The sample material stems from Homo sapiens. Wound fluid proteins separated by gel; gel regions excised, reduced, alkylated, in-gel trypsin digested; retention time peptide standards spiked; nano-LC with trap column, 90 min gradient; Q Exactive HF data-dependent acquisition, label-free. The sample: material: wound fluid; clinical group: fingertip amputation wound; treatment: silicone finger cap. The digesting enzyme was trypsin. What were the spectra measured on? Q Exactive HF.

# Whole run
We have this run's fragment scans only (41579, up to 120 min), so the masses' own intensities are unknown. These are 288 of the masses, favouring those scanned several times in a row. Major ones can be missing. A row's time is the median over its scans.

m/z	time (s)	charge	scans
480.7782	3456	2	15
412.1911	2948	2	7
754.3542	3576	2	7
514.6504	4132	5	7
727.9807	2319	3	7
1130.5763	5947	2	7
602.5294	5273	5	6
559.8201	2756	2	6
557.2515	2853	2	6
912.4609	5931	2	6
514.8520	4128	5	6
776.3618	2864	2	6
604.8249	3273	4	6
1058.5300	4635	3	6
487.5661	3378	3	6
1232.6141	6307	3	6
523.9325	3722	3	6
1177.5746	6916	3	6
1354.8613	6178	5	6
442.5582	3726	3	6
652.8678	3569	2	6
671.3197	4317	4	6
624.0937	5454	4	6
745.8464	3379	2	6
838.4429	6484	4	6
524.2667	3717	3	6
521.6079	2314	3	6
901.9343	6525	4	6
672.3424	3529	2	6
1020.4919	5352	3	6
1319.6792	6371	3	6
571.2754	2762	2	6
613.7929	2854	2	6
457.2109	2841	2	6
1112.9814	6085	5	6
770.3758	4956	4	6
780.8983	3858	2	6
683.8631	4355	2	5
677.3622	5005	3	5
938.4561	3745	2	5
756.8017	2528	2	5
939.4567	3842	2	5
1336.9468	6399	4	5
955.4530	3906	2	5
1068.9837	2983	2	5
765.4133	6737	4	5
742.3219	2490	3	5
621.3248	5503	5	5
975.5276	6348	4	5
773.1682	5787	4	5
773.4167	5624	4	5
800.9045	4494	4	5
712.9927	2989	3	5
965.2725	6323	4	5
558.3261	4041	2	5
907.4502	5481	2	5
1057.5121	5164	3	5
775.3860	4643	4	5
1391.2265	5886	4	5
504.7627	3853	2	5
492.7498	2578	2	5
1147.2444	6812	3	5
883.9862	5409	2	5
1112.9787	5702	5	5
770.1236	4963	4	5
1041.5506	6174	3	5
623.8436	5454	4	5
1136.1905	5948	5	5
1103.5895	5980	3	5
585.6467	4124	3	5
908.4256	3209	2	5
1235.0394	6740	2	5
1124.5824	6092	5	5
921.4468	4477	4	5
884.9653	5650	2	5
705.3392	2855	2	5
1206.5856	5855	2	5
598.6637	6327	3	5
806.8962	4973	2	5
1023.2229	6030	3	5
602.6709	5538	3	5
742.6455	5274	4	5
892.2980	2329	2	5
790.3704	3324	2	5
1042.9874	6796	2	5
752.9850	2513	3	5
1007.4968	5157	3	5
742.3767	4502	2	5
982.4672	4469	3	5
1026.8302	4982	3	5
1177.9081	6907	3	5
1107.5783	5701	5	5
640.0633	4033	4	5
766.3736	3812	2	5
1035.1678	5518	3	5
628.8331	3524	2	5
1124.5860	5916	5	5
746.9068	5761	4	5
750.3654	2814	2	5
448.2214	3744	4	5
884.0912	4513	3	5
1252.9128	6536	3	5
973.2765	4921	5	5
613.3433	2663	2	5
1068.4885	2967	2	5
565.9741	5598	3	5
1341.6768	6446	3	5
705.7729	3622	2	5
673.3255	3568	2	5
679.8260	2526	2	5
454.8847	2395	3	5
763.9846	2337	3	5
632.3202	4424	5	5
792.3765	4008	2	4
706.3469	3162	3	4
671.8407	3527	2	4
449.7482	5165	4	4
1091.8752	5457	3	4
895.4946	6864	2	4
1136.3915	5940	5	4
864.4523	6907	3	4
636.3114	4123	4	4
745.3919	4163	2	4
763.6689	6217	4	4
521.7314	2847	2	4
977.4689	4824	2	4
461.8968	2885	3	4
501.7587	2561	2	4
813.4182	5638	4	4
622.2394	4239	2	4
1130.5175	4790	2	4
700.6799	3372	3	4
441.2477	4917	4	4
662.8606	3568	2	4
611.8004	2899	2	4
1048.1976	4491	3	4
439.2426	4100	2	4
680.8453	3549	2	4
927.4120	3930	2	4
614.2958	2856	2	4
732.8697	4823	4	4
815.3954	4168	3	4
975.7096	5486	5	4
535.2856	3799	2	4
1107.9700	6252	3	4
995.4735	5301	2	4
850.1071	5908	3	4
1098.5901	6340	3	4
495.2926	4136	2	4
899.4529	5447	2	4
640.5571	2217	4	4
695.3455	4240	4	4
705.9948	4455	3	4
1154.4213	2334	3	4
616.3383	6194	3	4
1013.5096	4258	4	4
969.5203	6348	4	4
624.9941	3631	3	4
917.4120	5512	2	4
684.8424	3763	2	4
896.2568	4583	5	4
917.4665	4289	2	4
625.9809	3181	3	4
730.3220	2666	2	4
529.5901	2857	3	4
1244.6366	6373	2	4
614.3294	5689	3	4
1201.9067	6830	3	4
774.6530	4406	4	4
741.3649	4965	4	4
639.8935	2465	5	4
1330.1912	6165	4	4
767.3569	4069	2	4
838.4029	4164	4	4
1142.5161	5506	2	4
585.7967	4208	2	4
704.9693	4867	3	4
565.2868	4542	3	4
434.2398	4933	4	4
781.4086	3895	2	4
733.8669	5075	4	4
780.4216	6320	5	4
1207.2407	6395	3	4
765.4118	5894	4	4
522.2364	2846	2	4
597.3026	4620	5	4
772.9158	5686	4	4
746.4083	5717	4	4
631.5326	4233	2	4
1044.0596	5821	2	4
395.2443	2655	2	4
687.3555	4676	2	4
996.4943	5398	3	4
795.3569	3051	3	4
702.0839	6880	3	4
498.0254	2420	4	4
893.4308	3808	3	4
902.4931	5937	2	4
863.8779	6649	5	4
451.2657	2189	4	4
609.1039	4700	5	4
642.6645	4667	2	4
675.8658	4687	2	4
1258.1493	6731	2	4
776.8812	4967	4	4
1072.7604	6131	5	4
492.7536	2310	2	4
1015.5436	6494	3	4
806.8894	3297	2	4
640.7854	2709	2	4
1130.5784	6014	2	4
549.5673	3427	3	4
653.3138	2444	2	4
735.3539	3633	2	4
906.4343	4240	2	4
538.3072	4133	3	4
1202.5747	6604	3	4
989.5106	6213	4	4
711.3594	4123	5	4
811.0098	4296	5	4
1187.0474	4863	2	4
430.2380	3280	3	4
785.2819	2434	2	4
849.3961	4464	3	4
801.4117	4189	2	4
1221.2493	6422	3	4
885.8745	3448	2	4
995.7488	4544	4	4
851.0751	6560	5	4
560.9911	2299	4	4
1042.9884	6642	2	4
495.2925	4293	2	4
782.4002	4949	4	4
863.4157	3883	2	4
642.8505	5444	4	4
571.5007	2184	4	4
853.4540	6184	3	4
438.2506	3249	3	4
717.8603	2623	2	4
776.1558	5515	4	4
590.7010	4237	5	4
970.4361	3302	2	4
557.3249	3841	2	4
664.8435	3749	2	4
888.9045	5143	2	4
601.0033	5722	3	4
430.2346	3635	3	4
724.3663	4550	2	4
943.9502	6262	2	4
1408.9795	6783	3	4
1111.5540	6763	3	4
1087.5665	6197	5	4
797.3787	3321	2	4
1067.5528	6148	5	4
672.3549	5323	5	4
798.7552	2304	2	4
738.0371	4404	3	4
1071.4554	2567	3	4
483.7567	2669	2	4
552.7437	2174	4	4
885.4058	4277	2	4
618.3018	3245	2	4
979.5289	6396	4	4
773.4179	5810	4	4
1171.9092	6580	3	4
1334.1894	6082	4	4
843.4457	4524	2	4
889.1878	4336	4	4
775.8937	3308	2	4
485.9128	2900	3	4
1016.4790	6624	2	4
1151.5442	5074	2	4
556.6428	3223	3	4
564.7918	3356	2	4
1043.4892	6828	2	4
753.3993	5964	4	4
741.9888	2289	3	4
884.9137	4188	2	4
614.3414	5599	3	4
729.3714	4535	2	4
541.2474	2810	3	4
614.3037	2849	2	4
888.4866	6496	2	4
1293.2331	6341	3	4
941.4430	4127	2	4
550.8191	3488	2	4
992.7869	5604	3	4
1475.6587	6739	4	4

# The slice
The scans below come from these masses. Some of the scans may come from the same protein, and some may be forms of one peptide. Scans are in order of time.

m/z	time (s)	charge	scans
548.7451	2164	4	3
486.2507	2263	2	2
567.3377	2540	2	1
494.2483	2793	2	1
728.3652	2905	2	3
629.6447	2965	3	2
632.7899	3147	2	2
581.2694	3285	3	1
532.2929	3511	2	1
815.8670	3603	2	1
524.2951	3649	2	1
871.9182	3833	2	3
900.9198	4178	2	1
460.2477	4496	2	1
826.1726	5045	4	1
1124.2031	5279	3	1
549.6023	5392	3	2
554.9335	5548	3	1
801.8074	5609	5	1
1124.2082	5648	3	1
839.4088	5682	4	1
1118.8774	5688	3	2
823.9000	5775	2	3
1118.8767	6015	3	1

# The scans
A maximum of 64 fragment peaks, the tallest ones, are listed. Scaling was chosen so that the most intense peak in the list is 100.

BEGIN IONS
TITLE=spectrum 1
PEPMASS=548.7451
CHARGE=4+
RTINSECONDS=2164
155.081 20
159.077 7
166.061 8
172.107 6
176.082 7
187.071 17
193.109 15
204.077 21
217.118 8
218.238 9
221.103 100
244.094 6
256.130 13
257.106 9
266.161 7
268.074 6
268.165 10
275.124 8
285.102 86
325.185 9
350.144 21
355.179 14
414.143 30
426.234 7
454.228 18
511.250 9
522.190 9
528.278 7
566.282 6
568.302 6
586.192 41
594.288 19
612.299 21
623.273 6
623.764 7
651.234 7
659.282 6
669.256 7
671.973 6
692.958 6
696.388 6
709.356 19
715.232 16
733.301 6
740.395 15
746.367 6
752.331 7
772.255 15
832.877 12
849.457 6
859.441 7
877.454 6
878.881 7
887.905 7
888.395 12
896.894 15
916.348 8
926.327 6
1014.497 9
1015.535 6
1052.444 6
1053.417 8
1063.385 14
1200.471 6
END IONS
Fragment annotation:
y2 +TP 217.118
b2 +M(+15.99)H 285.102
b3 +E 414.143
b5 +GD 586.192
b6 +E 715.232
b7 +G 772.255
b9 +PG 926.327
b10 +H 1063.385
b12++ +HH 669.256
b13++ +K 733.301
b19+++ 659.282
b20+++ +T 692.958
y3-H2O 256.130
y7-H2O 612.299
y8-H2O 709.356
b2-CH4SO 221.103
b3-CH4SO 350.144
b5-CH4SO 522.190
b6-CH4SO 651.234
a2 257.106
int. GEG 244.094
int. PGL 268.165
int. PGLG 325.185
int. PGLGE 454.228
int. PGLGEG 511.250
Best match: M(+15.99)HEGDEGPGHHHKPGLGEGTP
Estimated probability: 0.98
Source protein: Protein S100-A9 (S100A9, P06702)

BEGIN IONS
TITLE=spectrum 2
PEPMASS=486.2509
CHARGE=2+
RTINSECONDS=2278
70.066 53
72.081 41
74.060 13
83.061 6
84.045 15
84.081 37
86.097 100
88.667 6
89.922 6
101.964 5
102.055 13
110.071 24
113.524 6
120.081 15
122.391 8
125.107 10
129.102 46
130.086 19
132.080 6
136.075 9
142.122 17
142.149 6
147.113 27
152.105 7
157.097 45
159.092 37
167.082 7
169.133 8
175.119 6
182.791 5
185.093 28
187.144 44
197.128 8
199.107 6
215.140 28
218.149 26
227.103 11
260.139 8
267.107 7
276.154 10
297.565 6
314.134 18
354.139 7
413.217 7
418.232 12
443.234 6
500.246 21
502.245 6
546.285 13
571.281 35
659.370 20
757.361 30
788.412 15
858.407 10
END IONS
Fragment annotation:
y1 +K 147.113
y2 +E 276.154
y3 +H 413.217
y4 +S 500.246
y5 +A 571.281
y6 +W 757.361
y7 +T 858.407
b2 +LT 215.140
y1-H2O 129.102
y1-NH3 130.086
b2-H2O 197.128
a2 187.144
int. HE 267.107
int. SHE 354.139
immonium T 74.060
immonium E-H2O 84.045
immonium K-NH3 84.081
immonium L/I 86.097
immonium E 102.055
immonium H 110.071
immonium W 159.092
Best match: LTWASHEK
Estimated probability: 0.99
Source protein: Protein S100-A9 (S100A9, P06702)

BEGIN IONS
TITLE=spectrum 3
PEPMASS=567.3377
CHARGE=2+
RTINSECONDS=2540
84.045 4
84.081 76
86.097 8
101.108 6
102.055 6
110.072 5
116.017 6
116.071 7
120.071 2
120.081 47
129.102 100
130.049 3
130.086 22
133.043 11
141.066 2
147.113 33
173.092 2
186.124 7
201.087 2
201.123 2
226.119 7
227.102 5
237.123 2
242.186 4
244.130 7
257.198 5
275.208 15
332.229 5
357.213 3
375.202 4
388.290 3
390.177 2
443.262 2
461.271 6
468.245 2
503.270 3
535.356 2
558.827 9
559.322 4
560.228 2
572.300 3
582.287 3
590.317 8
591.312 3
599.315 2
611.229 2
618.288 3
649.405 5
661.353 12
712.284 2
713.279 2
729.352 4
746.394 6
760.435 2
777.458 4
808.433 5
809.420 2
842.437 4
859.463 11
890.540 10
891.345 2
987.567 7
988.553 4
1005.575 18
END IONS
Fragment annotation:
y1 +K 147.113
y2 +K 275.208
y3 +L 388.290
y4 +F 535.356
y5 +N 649.405
y6 +Q 777.458
y7 +L 890.540
y8 +D 1005.575
b2 +KD 244.130
b3 +L 357.213
b5 +QN 599.315
b6 +F 746.394
b7 +L 859.463
b8 +K 987.567
y1-H2O 129.102
y1-NH3 130.086
y2-H2O 257.198
y6-NH3 760.435
y8-NH3 988.553
b2-H2O 226.119
b2-NH3 227.102
b4-NH3 468.245
b5-NH3 582.287
b6-NH3 729.352
b7-NH3 842.437
a1 101.108
precursor-NH3++ 558.827
int. LK 242.186
int. NFL 375.202
int. QNF 390.177
immonium Q-NH3 84.045
immonium K-NH3 84.081
immonium L/I 86.097
immonium F 120.081
Best match: KDLQNFLKK
Estimated probability: 0.99
Source protein: Protein S100-A9 (S100A9, P06702)

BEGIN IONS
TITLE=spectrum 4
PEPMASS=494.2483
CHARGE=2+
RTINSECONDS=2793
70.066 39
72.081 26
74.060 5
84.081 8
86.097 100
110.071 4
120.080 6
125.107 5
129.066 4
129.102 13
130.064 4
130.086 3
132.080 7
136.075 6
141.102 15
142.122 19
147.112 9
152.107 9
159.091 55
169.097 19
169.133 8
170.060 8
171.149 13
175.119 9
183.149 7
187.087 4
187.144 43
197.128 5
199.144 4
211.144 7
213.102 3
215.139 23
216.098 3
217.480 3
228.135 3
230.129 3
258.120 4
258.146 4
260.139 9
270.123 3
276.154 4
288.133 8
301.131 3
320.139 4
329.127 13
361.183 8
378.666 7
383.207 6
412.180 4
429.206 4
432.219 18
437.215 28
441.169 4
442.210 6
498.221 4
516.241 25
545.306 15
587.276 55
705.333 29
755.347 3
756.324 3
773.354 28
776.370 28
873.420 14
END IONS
Against scan 2, the neutral mass is about 15.99 Da heavier. Shared peaks include scan 2's b2, y1 and y2. Moved by the same mass: that scan's y3 to 429.206, y4 to 516.241, y5 to 587.276, y6 to 773.354.
Fragment annotation:
y1 +K 147.112
y2 +E 276.154
y3 +H(+15.99) 429.206
y4 +S 516.241
y5 +A 587.276
y6 +W 773.354
b2 +LT 215.139
y1-H2O 129.102
y1-NH3 130.086
y2-H2O 258.146
y3-NH3 412.180
y6-H2O 755.347
y6-NH3 756.324
y6-NH3++ 378.666
b2-H2O 197.128
b3-H2O 383.207
a2 187.144
int. TW-CO 260.139
int. TW-H2O 270.123
int. TW 288.133
int. ASH(+15.99)E 441.169
immonium T 74.060
immonium K-NH3 84.081
immonium L/I 86.097
immonium H 110.071
immonium W 159.091
Best match: LTWASH(+15.99)EK
Estimated probability: 0.90
Source protein: Protein S100-A9 (S100A9, P06702)

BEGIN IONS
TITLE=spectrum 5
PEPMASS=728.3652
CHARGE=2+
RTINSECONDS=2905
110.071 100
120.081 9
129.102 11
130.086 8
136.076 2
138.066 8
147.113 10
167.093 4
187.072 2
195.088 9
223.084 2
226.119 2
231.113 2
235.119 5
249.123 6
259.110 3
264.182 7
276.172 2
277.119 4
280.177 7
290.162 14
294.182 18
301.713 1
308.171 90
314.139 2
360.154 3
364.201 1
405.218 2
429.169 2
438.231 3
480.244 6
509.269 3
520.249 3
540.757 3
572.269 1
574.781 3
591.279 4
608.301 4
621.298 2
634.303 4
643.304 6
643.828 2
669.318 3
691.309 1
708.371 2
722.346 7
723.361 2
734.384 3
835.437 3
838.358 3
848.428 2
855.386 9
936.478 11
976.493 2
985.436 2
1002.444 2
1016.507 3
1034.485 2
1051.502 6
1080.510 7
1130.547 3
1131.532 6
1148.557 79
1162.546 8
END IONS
Fragment annotation:
y1 +K 147.113
y2 +F 294.182
y4 +GE 480.244
y5 +Q 608.301
y6 +N 722.346
y7 +L 835.437
y8 +T 936.478
y9 +D 1051.502
y10 +P 1148.557
y10++ 574.781
y11++ +H 643.304
b3 +LGH 308.171
b4 +P 405.218
b5 +D 520.249
b6 +T 621.298
b7 +L 734.384
b8 +N 848.428
b9 +Q 976.493
b11 +GE 1162.546
y1-H2O 129.102
y1-NH3 130.086
y2-H2O 276.172
y5-NH3 591.279
y9-NH3 1034.485
y10-H2O 1130.547
y10-NH3 1131.532
y11-H2O++ 634.303
b3-H2O 290.162
a3 280.177
int. GH-CO 167.093
int. GE 187.072
int. GH 195.088
int. HP 235.119
int. NQGE 429.169
int. PDTLNQ 669.318
immonium H 110.071
immonium F 120.081
Best match: LGHPDTLNQGEFK
Estimated probability: 0.99
Source protein: Protein S100-A9 (S100A9, P06702)
Probably co-isolated: EFTPQM(+15.99)QAAYQK/2 at m/z 729.34, with b2 277.119, y3 438.231, y4 509.269, y6 708.371, y9 1080.510

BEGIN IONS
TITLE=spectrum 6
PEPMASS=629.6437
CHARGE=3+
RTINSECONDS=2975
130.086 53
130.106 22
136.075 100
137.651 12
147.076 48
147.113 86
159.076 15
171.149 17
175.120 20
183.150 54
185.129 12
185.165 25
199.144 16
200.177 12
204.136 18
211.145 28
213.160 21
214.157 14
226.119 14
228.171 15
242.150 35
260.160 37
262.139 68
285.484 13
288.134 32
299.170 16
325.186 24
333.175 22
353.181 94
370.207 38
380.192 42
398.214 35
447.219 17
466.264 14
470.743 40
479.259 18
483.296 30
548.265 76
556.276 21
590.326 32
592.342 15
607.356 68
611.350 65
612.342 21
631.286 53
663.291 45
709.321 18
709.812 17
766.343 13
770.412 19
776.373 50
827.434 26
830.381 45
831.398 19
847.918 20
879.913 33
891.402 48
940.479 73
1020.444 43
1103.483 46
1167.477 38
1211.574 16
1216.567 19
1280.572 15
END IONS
Fragment annotation:
y1 +K 147.113
y2 +D 262.139
y3 +A 333.175
y4 +N 447.219
y5 +T 548.265
y6 +D 663.291
y7 +L 776.373
y8 +D 891.402
y9 +E 1020.444
y10 +M(+15.99) 1167.477
y11 +I 1280.572
y12++ +H 709.321
y14++ +IE 830.381
y15++ +V 879.913
b2 +KV 228.171
b5 +IEH 607.356
b9++ 556.276
y1-NH3 130.086
y10-CH4SO 1103.483
y11-CH4SO 1216.567
y15-CH4SO++ 847.918
b2-NH3 211.145
b5-NH3 590.326
a2 200.177
int. IEH 380.192
int. VIEH 479.259
Best match: KVIEHIM(+15.99)EDLDTNADK
Estimated probability: 0.99
Source protein: Protein S100-A9 (S100A9, P06702)

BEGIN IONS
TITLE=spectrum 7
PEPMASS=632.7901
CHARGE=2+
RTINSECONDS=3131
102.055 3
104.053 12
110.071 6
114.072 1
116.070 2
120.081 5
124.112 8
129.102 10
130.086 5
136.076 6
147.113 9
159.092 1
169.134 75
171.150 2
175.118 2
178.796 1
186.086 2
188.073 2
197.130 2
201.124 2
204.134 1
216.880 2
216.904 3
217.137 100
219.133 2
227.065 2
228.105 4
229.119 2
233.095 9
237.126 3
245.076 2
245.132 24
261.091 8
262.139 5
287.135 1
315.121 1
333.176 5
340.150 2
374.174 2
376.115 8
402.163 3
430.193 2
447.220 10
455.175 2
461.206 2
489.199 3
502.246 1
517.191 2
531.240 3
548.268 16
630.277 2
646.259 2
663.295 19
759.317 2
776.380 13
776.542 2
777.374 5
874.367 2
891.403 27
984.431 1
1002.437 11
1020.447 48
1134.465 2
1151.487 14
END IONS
Relative to scan 6, the neutral mass is about 622.34 Da lighter. Recurring here: that scan's y2, y3, y4, y5, y6, y7, y8 and y9.
Fragment annotation:
y1 +K 147.113
y2 +D 262.139
y3 +A 333.176
y4 +N 447.220
y5 +T 548.268
y6 +D 663.295
y7 +L 776.380
y8 +D 891.403
y9 +E 1020.447
y10 +M 1151.487
b2 +IM 245.132
b3 +E 374.174
b4 +D 489.199
y1-H2O 129.102
y1-NH3 130.086
y4-NH3 430.193
y5-NH3 531.240
y9-H2O 1002.437
y10-NH3 1134.465
a2 217.137
a4 461.206
int. NA 186.086
int. DL-CO 201.124
int. ED-H2O 227.065
int. DL 229.119
int. ME-CO 233.095
int. ED 245.076
int. ME 261.091
int. TNA 287.135
int. MED 376.115
int. DTNA 402.163
immonium E 102.055
immonium M 104.053
Best match: IMEDLDTNADK
Estimated probability: 0.99
Source protein: Protein S100-A9 (S100A9, P06702)

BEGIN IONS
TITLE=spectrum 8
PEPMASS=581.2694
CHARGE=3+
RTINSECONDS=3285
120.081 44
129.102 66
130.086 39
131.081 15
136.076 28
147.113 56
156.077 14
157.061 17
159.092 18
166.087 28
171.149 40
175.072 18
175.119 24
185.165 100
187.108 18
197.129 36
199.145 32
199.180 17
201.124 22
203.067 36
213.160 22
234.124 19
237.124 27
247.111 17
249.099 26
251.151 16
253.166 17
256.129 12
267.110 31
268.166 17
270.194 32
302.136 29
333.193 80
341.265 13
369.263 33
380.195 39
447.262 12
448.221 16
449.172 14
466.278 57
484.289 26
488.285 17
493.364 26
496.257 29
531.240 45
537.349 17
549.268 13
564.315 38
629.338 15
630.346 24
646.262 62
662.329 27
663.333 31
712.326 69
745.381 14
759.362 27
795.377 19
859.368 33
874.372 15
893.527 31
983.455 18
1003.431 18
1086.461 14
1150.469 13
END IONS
Fragment annotation:
y1 +K 147.113
y5 531.240
y6 +D 646.262
y7 +L 759.362
y8 +D 874.372
y9 +E 1003.431
y10 +M(+15.99) 1150.469
b2 +VI 213.160
b8 983.455
y1-H2O 129.102
y1-NH3 130.086
y10-CH4SO 1086.461
a2 185.165
int. IEH 380.195
Best match: VIEHIM(+15.99)EDLDTN(-17.03)ADK
Estimated probability: 0.70
Source protein: Protein S100-A9 (S100A9, P06702), if the peptide is right

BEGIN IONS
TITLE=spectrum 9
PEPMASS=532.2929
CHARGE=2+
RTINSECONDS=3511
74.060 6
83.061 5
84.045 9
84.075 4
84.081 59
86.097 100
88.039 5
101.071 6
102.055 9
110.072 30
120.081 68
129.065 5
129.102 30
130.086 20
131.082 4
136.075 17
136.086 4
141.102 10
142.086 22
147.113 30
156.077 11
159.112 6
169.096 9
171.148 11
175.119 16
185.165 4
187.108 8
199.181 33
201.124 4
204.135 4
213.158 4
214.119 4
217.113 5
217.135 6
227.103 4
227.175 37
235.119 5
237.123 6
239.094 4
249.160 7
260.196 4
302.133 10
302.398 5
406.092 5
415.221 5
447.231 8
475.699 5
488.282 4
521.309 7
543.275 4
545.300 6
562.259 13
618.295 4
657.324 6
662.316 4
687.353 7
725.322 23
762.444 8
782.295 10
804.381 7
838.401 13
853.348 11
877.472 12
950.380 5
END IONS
Fragment annotation:
y1 +K 147.113
y2 +L 260.196
y4 +NF 521.309
y6 +LQ 762.444
y7 +D 877.472
b2 +K(+58.01)D 302.133
b3 +L 415.221
b4 +Q 543.275
b5 +N 657.324
b6 +F 804.381
y1-H2O 129.102
y1-NH3 130.086
a1 159.112
immonium Q-NH3 84.045
immonium K-NH3 84.081
immonium L/I 86.097
immonium D 88.039
immonium Q 101.071
immonium F 120.081
Best match: K(+58.01)DLQNFLK
Estimated probability: 0.75
Source protein: Protein S100-A9 (S100A9, P06702), if the peptide is right

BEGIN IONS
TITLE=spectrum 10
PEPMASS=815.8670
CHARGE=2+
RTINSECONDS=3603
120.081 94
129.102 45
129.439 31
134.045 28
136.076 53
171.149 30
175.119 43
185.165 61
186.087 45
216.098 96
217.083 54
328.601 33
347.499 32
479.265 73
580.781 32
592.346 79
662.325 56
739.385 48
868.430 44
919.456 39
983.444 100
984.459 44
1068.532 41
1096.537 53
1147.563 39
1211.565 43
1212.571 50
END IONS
Fragment annotation:
y1 +D 134.045
b4 479.265
b5 +I 592.346
b6 +M(+15.99) 739.385
b7 +E 868.430
b8 +D 983.444
b9 +L 1096.537
b10 +D 1211.565
b8-CH4SO 919.456
b10-CH4SO 1147.563
a2 185.165
b10 isotope 1212.571
Best match: VIEHIM(+15.99)EDLDTNAD
Estimated probability: 0.99
Source protein: Protein S100-A9 (S100A9, P06702)

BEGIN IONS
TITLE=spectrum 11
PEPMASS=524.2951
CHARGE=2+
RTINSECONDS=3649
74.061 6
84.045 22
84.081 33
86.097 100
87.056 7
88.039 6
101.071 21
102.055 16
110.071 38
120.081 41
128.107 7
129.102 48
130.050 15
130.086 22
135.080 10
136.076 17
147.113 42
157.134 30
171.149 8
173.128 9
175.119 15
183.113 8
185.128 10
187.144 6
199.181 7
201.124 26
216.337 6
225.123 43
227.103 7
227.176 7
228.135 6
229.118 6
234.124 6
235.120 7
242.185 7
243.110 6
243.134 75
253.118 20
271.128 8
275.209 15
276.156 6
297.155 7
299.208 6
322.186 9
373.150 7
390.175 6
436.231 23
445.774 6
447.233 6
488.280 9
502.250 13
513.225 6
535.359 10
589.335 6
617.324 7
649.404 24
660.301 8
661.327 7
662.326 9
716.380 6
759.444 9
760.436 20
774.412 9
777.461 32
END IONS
Against scan 3, this peptide measures about 86.09 Da lighter. Shared peaks include that scan's y1, y2, y4, y5 and y6. Shifted by that mass: that scan's b3 to 271.128 (b2 here), b5 to 513.225 (b4 here), b6 to 660.301 (b5 here).
Fragment annotation:
y1 +K 147.113
y2 +K 275.209
y4 +FL 535.359
y5 +N 649.404
y6 +Q 777.461
y7++ +L 445.774
b2 +(+42.01)-DL 271.128
b4 +QN 513.225
b5 +F 660.301
y1-H2O 129.102
y1-NH3 130.086
y6-NH3 760.436
b2-H2O 253.118
a1 130.050
a2 243.134
int. LK 242.185
int. QN 243.110
int. QNF 390.175
immonium Q-NH3 84.045
immonium K-NH3 84.081
immonium L/I 86.097
immonium N 87.056
immonium D 88.039
immonium Q 101.071
immonium F 120.081
Best match: (+42.01)-DLQNFLKK
Estimated probability: 0.80
Source protein: Protein S100-A9 (S100A9, P06702), if the peptide is right

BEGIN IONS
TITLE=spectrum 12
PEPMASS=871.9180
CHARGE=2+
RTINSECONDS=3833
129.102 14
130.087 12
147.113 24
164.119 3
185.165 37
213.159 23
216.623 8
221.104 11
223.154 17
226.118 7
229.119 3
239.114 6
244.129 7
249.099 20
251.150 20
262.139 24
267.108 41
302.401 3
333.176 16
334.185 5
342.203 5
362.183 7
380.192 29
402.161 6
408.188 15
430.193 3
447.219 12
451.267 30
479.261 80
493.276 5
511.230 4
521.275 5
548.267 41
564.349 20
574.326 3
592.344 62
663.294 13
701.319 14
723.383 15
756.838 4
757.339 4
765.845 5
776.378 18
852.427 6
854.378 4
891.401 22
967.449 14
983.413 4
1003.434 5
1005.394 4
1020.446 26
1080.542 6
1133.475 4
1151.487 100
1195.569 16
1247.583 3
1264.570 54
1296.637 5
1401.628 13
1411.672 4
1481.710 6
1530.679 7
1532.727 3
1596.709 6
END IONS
Against scan 7, the neutral mass is about 478.26 Da heavier. The peaks in common include scan 7's y3, y4, y5, y6, y7, y8, y9 and y10. Shifted by that mass: that scan's b2 to 723.383 (b6 here), b3 to 852.427 (b7 here), b4 to 967.449 (b8 here).
Fragment annotation:
y1 +K 147.113
y2 +D 262.139
y3 +A 333.176
y4 +N 447.219
y5 +T 548.267
y6 +D 663.294
y7 +L 776.378
y8 +D 891.401
y9 +E 1020.446
y10 +M 1151.487
y11 +I 1264.570
y12 +H 1401.628
y12++ 701.319
y13 +E 1530.679
y13++ 765.845
b2 +VI 213.159
b3 +E 342.203
b4 +H 479.261
b5 +I 592.344
b6 +M 723.383
b7 +E 852.427
b8 +D 967.449
b9 +L 1080.542
b10 +D 1195.569
b14 1596.709
y1-H2O 129.102
y1-NH3 130.087
y2-H2O 244.129
y4-NH3 430.193
y10-H2O 1133.475
y13-H2O++ 756.838
a2 185.165
a4 451.267
a5 564.349
int. HI-CO 223.154
int. DL 229.119
int. EH-CO 239.114
int. EH-H2O 249.099
int. HI 251.150
int. EH 267.108
int. IEH-H2O 362.183
int. IEH 380.192
int. DTNA 402.161
int. IEHI 493.276
int. EHIM 511.230
y13-H2O++ isotope 757.339
Best match: VIEHIMEDLDTNADK
Estimated probability: 0.99
Source protein: Protein S100-A9 (S100A9, P06702)

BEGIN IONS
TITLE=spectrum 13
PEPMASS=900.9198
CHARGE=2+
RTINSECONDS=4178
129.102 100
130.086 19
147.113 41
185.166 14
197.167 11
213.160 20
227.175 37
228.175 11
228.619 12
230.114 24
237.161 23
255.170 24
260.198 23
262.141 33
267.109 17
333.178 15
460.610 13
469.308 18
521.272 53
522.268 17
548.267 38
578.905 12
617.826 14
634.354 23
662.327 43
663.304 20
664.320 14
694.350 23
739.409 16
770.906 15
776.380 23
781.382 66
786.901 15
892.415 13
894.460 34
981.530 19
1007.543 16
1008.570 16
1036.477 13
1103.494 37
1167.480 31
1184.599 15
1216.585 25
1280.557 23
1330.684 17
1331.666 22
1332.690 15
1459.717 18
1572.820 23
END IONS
Relative to scan 12, this peptide measures about 58.00 Da heavier. Recurring here: that scan's y1, y2, y3, y5, y6 and y7. Moved by the same mass: that scan's b6 to 781.382.
Fragment annotation:
y1 +K 147.113
y2 +D 262.141
y3 +A 333.178
y5 +TN 548.267
y6 +D 663.304
y7 +L 776.380
y10 +M(+15.99)ED 1167.480
y11 +I 1280.557
b2 +(+42.01)-VI 255.170
b4 +EH 521.272
b5 +I 634.354
b6 +M(+15.99) 781.382
y1-H2O 129.102
y1-NH3 130.086
b2-H2O 237.161
a2 227.175
precursor-NH3++ 892.415
int. EH 267.109
Best match: (+42.01)-VIEHIM(+15.99)EDLDTNADK
Estimated probability: 0.85
Source protein: Protein S100-A9 (S100A9, P06702)

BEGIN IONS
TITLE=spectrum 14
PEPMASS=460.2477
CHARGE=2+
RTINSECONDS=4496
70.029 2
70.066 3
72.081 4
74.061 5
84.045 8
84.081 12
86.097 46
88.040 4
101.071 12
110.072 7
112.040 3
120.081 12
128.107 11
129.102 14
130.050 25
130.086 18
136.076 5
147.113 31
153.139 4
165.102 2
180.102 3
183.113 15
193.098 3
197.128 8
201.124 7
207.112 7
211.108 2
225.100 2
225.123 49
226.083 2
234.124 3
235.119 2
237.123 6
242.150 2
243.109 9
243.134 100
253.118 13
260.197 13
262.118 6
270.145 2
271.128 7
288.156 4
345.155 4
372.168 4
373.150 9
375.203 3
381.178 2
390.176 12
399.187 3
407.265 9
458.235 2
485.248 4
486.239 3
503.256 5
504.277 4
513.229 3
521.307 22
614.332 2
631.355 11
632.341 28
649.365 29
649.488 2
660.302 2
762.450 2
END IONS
Fragment annotation:
y1 +K 147.113
y2 +L 260.197
y3 +F 407.265
y4 +N 521.307
y5 +Q 649.365
y6 +L 762.450
b2 +(+42.01)-DL 271.128
b3 +Q 399.187
b4 +N 513.229
b5 +F 660.302
y1-H2O 129.102
y1-NH3 130.086
y4-NH3 504.277
y5-NH3 632.341
b2-H2O 253.118
b3-H2O 381.178
a1 130.050
a2 243.134
int. NF-CO 234.124
int. LQ 242.150
int. QN 243.109
int. NF 262.118
int. NFL 375.203
int. QNF 390.176
immonium Q-NH3 84.045
immonium K-NH3 84.081
immonium L/I 86.097
immonium D 88.040
immonium Q 101.071
immonium F 120.081
Best match: (+42.01)-DLQNFLK
Estimated probability: 0.85
Source protein: Protein S100-A9 (S100A9, P06702)

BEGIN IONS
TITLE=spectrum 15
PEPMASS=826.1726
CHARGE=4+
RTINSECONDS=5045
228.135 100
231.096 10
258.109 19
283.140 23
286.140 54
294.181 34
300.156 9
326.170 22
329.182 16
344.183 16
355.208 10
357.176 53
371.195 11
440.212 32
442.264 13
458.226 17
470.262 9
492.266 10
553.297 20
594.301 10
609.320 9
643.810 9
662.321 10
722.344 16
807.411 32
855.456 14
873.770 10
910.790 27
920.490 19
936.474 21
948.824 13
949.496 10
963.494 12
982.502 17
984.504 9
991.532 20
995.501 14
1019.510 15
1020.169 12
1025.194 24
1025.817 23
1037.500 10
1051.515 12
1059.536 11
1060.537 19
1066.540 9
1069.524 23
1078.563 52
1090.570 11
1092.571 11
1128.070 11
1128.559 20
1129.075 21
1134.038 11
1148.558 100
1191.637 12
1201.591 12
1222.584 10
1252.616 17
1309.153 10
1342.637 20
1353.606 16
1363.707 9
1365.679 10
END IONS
Fragment annotation:
y2 +FK 294.181
y6 722.344
y8 +TL 936.474
y9 +D 1051.515
y10 +P 1148.558
y12 +GH 1342.637
y19++ 1128.559
y21++ +TF 1252.616
y24+++ +IIN 948.824
y25+++ +T 982.502
b2 +NI 228.135
b3 +E 357.176
b4 +T 458.226
b4-H2O 440.212
b5-H2O 553.297
a3 329.182
int. ET 231.096
int. IET-H2O 326.170
int. IET 344.183
int. TIIN 442.264
Best match: NIETIINTFHQYSVK(+58.01)LGHPDTLNQGEFK
Estimated probability: 0.35
Source protein: Protein S100-A9 (S100A9, P06702), if the peptide is right

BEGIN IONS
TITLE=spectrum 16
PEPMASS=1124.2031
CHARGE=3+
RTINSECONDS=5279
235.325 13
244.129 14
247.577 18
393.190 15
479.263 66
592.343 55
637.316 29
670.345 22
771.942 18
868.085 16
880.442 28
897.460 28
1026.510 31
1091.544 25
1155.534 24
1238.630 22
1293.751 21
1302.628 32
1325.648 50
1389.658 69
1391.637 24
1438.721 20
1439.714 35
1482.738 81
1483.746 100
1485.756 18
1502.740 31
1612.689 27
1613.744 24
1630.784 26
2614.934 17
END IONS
Fragment annotation:
y3 +M(+15.99)AR 393.190
y5 +ML 637.316
y7 +FI 897.460
y8 +E 1026.510
y9 +E 1155.534
y10 +F 1302.628
y11 +S 1389.658
y12 +L 1502.740
y13 +Q 1630.784
b4 479.263
b5 +I 592.343
b14 1612.689
y7-NH3 880.442
y11-CH4SO 1325.648
y13-NH3 1613.744
int. DK 244.129
Best match: VIEHIM(+15.99)EDLDTNADKQLSFEEFIMLM(+15.99)AR
Estimated probability: 0.80
Lower-ranked matches: VIEHIM(+15.99)EDLDTNADKQLSFEEFIM(+15.99)LMAR (0.05)
These differ only in where the modification sits.
Source protein: Protein S100-A9 (S100A9, P06702)

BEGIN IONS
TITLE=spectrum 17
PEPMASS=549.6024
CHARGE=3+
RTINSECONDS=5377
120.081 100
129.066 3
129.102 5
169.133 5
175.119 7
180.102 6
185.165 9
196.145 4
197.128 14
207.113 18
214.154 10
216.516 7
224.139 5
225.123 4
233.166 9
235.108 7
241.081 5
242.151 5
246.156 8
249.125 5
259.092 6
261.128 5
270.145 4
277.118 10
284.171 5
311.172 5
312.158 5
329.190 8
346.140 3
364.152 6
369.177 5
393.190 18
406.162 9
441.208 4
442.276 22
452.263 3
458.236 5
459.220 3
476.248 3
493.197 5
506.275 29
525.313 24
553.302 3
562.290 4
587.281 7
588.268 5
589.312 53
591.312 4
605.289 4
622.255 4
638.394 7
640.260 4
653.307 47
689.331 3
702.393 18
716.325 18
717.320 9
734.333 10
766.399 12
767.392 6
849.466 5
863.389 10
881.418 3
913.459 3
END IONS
Fragment annotation:
y1 +R 175.119
y2 +A 246.156
y3 +M(+15.99) 393.190
y4 +L 506.275
y5 +M(+15.99) 653.307
y6 +I 766.399
y7 +F 913.459
b2 +QL 242.151
b4 +SF 476.248
b5 +E 605.289
b6 +E 734.333
b7 +F 881.418
y3-CH4SO 329.190
y4-CH4SO 442.276
y5-CH4SO 589.312
y6-CH4SO 702.393
y7-CH4SO 849.466
b2-H2O 224.139
b2-NH3 225.123
b3-H2O 311.172
b3-NH3 312.158
b4-H2O 458.236
b4-NH3 459.220
b5-H2O 587.281
b5-NH3 588.268
b6-H2O 716.325
b6-NH3 717.320
b7-H2O 863.389
a2 214.154
int. SF-CO 207.113
int. SF 235.108
int. EE-H2O 241.081
int. FE-CO 249.125
int. EE 259.092
int. IM(+15.99) 261.128
int. FE 277.118
int. SFE-H2O 346.140
int. SFE 364.152
int. FEE 406.162
immonium F 120.081
Best match: QLSFEEFIM(+15.99)LM(+15.99)AR
Estimated probability: 0.99
Source protein: Protein S100-A9 (S100A9, P06702)

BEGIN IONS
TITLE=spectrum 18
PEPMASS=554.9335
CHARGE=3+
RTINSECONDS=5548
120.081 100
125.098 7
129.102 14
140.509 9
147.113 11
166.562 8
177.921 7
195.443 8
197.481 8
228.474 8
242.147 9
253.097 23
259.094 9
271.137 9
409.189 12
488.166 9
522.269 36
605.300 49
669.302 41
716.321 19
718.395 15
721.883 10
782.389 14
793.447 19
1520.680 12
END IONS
Against scan 17, the neutral mass is about 15.99 Da heavier. Shared peaks include that scan's b2 and b5. Shifted by that mass: scan 17's y3 to 409.189, y4 to 522.269, y5 to 669.302, y6 to 782.389.
Fragment annotation:
y3 +M(+31.99)AR 409.189
y4 +L 522.269
y5 +M(+15.99) 669.302
y6 +I 782.389
b2 +QL 242.147
b5 +SFE 605.300
b6-H2O 716.321
int. EE 259.094
immonium F 120.081
Best match: QLSFEEFIM(+15.99)LM(+31.99)AR
Estimated probability: 0.85
Source protein: Protein S100-A9 (S100A9, P06702)

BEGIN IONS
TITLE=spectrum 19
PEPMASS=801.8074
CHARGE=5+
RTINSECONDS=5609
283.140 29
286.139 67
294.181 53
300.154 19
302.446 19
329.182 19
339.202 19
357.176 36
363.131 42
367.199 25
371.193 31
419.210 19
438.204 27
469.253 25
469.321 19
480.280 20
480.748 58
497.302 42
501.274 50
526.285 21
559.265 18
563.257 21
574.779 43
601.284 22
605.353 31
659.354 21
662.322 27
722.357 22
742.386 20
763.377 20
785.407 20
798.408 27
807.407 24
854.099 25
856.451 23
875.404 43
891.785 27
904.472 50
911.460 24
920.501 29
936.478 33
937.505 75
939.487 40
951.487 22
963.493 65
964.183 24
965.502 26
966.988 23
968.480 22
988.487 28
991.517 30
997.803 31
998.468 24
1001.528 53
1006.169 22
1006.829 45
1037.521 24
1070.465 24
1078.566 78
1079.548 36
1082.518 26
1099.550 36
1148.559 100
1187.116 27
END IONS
Fragment annotation:
y2 +FK 294.181
y6 722.357
y8 +TL 936.478
y10 +PD 1148.559
y10++ 574.779
y17++ 966.988
y19++ +HQ 1099.550
y22+++ +NTF 854.099
y23+++ +I 891.785
y26+++ +ETI 1006.169
b3 +M(+15.99)SQ 363.131
b7 875.404
b7++ 438.204
b8 +I 988.487
b9++ +E 559.265
b10-NH3++ 601.284
b16-H2O++ 963.493
int. SQL 329.182
int. NIE 357.176
int. QLE 371.193
Best match: M(+15.99)SQLERNIETIINTFHQYSVKLGHPDTLNQGEFK via the M+1 peak
Estimated probability: 0.90
Source protein: Protein S100-A9 (S100A9, P06702)

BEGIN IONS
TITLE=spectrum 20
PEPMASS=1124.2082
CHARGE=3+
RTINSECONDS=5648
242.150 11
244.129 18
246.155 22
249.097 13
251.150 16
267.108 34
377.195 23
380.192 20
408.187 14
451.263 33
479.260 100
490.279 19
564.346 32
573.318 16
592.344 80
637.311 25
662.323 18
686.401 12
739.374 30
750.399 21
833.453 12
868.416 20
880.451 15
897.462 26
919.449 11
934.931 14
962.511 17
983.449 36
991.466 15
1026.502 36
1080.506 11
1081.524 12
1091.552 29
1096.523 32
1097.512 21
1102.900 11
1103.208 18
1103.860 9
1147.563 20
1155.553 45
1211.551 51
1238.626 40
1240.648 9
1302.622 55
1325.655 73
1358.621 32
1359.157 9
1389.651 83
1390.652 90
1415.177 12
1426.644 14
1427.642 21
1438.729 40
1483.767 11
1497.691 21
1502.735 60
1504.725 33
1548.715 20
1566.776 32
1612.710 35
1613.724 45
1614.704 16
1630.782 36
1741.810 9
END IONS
Relative to scan 10, this peptide measures about 1739.88 Da heavier. Shared peaks include scan 10's b4, b5, b6, b7, b8, b9 and b10.
Fragment annotation:
y2 +AR 246.155
y3 +M 377.195
y4 +L 490.279
y5 +M(+15.99) 637.311
y6 +I 750.399
y7 +F 897.462
y8 +E 1026.502
y9 +E 1155.553
y10 +F 1302.622
y11 +S 1389.651
y12 +L 1502.735
y13 +Q 1630.782
y18++ 1080.506
b4 479.260
b5 +I 592.344
b6 +M(+15.99) 739.374
b7 +E 868.416
b8 +D 983.449
b9 +L 1096.523
b10 +D 1211.551
b12 +TN 1426.644
b13 +A 1497.691
b14 +D 1612.710
b16++ +KQ 934.931
b17++ +L 991.466
y5-CH4SO 573.318
y6-CH4SO 686.401
y7-NH3 880.451
y8-CH4SO 962.511
y9-CH4SO 1091.552
y11-CH4SO 1325.655
y12-CH4SO 1438.729
b8-CH4SO 919.449
b10-CH4SO 1147.563
b14-CH4SO 1548.715
b23-H2O++ 1358.621
b23-NH3++ 1359.157
a4 451.263
a5 564.346
int. QL 242.150
int. DK 244.129
int. EH-H2O 249.097
int. HI 251.150
int. EH 267.108
int. IEH 380.192
y11 isotope 1390.652
b12 isotope 1427.642
b14 isotope 1613.724
Best match: VIEHIM(+15.99)EDLDTNADKQLSFEEFIM(+15.99)LMAR
Estimated probability: 0.98
Source protein: Protein S100-A9 (S100A9, P06702)

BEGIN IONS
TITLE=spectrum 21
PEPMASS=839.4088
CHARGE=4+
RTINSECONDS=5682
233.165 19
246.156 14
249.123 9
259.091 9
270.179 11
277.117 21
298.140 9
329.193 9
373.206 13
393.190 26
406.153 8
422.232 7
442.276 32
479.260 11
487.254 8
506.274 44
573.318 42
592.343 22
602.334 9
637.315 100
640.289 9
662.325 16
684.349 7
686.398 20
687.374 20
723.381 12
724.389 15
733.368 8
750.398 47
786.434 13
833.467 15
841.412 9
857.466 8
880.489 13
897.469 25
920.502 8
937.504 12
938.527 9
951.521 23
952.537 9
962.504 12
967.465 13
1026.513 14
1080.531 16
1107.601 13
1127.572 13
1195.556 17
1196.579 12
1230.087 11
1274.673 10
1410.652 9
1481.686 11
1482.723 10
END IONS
Compared with scan 20, this peptide measures about 16.00 Da lighter. The peaks in common include that scan's b4, b5, y2, y5, y6, y7 and y8. Moved by the same mass: scan 20's b6 to 723.381, b8 to 967.465, b9 to 1080.531, b10 to 1195.556, b12 to 1410.652.
Fragment annotation:
y2 +AR 246.156
y3 +M(+15.99) 393.190
y4 +L 506.274
y5 +M 637.315
y6 +I 750.398
y7 +F 897.469
y8 +E 1026.513
b4 479.260
b5 +I 592.343
b6 +M 723.381
b8 +ED 967.465
b9 +L 1080.531
b10 +D 1195.556
b12 +TN 1410.652
b13 +A 1481.686
y3-CH4SO 329.193
y4-CH4SO 442.276
y5-CH4SO 573.318
y6-CH4SO 686.398
y6-NH3 733.368
y7-CH4SO 833.467
y8-CH4SO 962.504
int. FE-CO 249.123
int. EE 259.091
int. FE 277.117
Best match: VIEHIMEDLDTNADKQLSFEEFIMLM(+15.99)AR
Estimated probability: 0.99
Source protein: Protein S100-A9 (S100A9, P06702)

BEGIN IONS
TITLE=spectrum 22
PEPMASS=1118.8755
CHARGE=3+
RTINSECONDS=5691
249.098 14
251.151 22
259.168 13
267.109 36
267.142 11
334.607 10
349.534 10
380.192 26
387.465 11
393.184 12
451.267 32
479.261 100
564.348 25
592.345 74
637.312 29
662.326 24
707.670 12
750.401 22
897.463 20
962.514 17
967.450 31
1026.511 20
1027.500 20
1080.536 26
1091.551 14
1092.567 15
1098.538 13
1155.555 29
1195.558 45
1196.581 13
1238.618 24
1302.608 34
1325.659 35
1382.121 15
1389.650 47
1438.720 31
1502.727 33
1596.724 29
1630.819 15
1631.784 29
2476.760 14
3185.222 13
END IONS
Same neutral mass as scan 21, in a different charge state and at about the same time. Recurring here: that scan's b8, b9, b10, y3, y5, y6, y7 and y8.
Fragment annotation:
y3 +M(+15.99)AR 393.184
y5 +ML 637.312
y6 +I 750.401
y7 +F 897.463
y8 +E 1026.511
y9 +E 1155.555
y10 +F 1302.608
y11 +S 1389.650
y12 +L 1502.727
y13 +Q 1630.819
y23++ 1382.121
b4 479.261
b5 +I 592.345
b8 +MED 967.450
b9 +L 1080.536
b10 +D 1195.558
b14 1596.724
y8-CH4SO 962.514
y9-CH4SO 1091.551
y10-CH4SO 1238.618
y11-CH4SO 1325.659
a4 451.267
a5 564.348
int. EH-H2O 249.098
int. HI 251.151
int. EH 267.109
int. IEH 380.192
Best match: VIEHIMEDLDTNADKQLSFEEFIMLM(+15.99)AR
Estimated probability: 0.95
Lower-ranked matches: VIEHIMEDLDTNADKQLSFEEFIM(+15.99)LMAR (0.05)
These differ only in where the modification sits.
Source protein: Protein S100-A9 (S100A9, P06702)

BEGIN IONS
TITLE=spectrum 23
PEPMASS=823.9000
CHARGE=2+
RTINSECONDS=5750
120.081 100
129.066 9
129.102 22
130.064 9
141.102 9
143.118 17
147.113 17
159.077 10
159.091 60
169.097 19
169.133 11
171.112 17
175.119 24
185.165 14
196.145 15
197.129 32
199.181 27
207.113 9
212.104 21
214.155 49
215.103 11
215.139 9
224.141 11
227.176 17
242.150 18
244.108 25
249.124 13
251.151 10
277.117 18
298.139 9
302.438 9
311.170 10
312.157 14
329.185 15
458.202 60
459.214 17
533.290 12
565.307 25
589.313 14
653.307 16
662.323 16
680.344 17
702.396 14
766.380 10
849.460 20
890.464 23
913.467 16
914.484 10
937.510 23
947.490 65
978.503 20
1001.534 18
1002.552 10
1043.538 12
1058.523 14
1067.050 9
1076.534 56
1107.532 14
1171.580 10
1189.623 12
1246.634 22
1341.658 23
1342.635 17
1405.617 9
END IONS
Fragment annotation:
y1 +R 175.119
y5 653.307
y6 +I 766.380
y7 +F 913.467
b2 +QL 242.150
b3 +S 329.185
b2-H2O 224.141
b3-H2O 311.170
b3-NH3 312.157
b9-H2O 1107.532
a2 214.155
immonium F 120.081
Best match: QLSFEEFIMLM(+31.99)AR
Estimated probability: 0.40
Lower-ranked matches: QLSFEEFIM(+31.99)LMAR (0.30)
These differ only in where the modification sits.
Source protein: Protein S100-A9 (S100A9, P06702), if the peptide is right

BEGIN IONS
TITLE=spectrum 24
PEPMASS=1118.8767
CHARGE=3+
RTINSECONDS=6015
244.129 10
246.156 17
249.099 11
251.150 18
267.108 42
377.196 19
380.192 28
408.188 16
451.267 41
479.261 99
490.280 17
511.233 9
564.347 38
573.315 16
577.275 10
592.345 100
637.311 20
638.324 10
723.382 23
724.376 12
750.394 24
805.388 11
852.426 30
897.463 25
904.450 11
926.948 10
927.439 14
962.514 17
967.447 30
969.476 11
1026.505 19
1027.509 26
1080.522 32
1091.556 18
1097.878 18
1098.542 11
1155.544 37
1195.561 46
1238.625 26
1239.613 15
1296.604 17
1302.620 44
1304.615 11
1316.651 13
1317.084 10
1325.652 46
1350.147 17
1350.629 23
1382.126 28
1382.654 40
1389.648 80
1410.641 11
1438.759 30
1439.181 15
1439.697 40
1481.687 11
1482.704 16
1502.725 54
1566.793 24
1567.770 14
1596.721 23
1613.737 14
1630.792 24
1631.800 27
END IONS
Same neutral mass as scan 21, in a different charge state, but 6 min later. A modification may sit on another residue here, which would move the fragments between the two sites. The peaks in common include scan 21's b10, b12, b13, y2, y5, y6, y7 and y8.
Fragment annotation:
y2 +AR 246.156
y3 +M 377.196
y4 +L 490.280
y5 +M(+15.99) 637.311
y6 +I 750.394
y7 +F 897.463
y8 +E 1026.505
y9 +E 1155.544
y10 +F 1302.620
y11 +S 1389.648
y12 +L 1502.725
y13 +Q 1630.792
y23++ 1382.126
b4 479.261
b5 +I 592.345
b6 +M 723.382
b7 +E 852.426
b8 +D 967.447
b9 +L 1080.522
b10 +D 1195.561
b11 +T 1296.604
b12 +N 1410.641
b13 +A 1481.687
b14 +D 1596.721
b16++ +KQ 926.948
y5-CH4SO 573.315
y8-CH4SO 962.514
y9-CH4SO 1091.556
y10-CH4SO 1238.625
y11-CH4SO 1325.652
y13-CH4SO 1566.793
b23-H2O++ 1350.629
a4 451.267
a5 564.347
a12 1382.654
int. DK 244.129
int. EH-H2O 249.099
int. HI 251.150
int. EH 267.108
int. IEH 380.192
int. EHIM 511.233
y13 isotope 1631.800
Best match: VIEHIMEDLDTNADKQLSFEEFIM(+15.99)LMAR
Estimated probability: 0.98
Source protein: Protein S100-A9 (S100A9, P06702)

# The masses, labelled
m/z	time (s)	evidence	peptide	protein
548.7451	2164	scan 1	M(+15.99)HEGDEGPGHHHKPGLGEGTP	S100A9
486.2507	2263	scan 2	LTWASHEK	S100A9
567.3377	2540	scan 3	KDLQNFLKK	S100A9
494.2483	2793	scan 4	LTWASH(+15.99)EK	S100A9
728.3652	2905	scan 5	LGHPDTLNQGEFK	S100A9
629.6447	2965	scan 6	KVIEHIM(+15.99)EDLDTNADK	S100A9
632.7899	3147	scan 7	IMEDLDTNADK	S100A9
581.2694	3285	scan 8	VIEHIM(+15.99)EDLDTN(-17.03)ADK (uncertain)	S100A9, if the peptide is right
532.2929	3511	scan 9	K(+58.01)DLQNFLK (uncertain)	S100A9, if the peptide is right
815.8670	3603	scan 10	VIEHIM(+15.99)EDLDTNAD	S100A9
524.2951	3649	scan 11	(+42.01)-DLQNFLKK (uncertain)	S100A9, if the peptide is right
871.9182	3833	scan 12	VIEHIMEDLDTNADK	S100A9
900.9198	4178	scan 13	(+42.01)-VIEHIM(+15.99)EDLDTNADK	S100A9
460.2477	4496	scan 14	(+42.01)-DLQNFLK	S100A9
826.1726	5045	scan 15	NIETIINTFHQYSVK(+58.01)LGHPDTLNQGEFK (only a guess)	S100A9, if the peptide is right
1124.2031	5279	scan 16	VIEHIM(+15.99)EDLDTNADKQLSFEEFIMLM(+15.99)AR (site uncertain)	S100A9
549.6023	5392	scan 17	QLSFEEFIM(+15.99)LM(+15.99)AR	S100A9
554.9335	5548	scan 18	QLSFEEFIM(+15.99)LM(+31.99)AR	S100A9
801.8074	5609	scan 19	M(+15.99)SQLERNIETIINTFHQYSVKLGHPDTLNQGEFK via the M+1 peak	S100A9
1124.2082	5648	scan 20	VIEHIM(+15.99)EDLDTNADKQLSFEEFIM(+15.99)LMAR	S100A9
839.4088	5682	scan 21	VIEHIMEDLDTNADKQLSFEEFIMLM(+15.99)AR	S100A9
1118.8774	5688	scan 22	VIEHIMEDLDTNADKQLSFEEFIMLM(+15.99)AR (site uncertain)	S100A9
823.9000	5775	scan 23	QLSFEEFIMLM(+31.99)AR (only a guess)	S100A9, if the peptide is right
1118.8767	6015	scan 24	VIEHIMEDLDTNADKQLSFEEFIM(+15.99)LMAR	S100A9

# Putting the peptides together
- Scans 1, 2, 3, 4, 5, 6, 7, 10, 12, 13, 14, 16, 17, 18, 19, 20, 21, 22 and 24: 12 peptides of Protein S100-A9 (S100A9, P06702). These scans cover residues 5-38, 43-51 and 57-114 of its 114 residues. Scans 8, 9, 11, 15 and 23 may belong here too.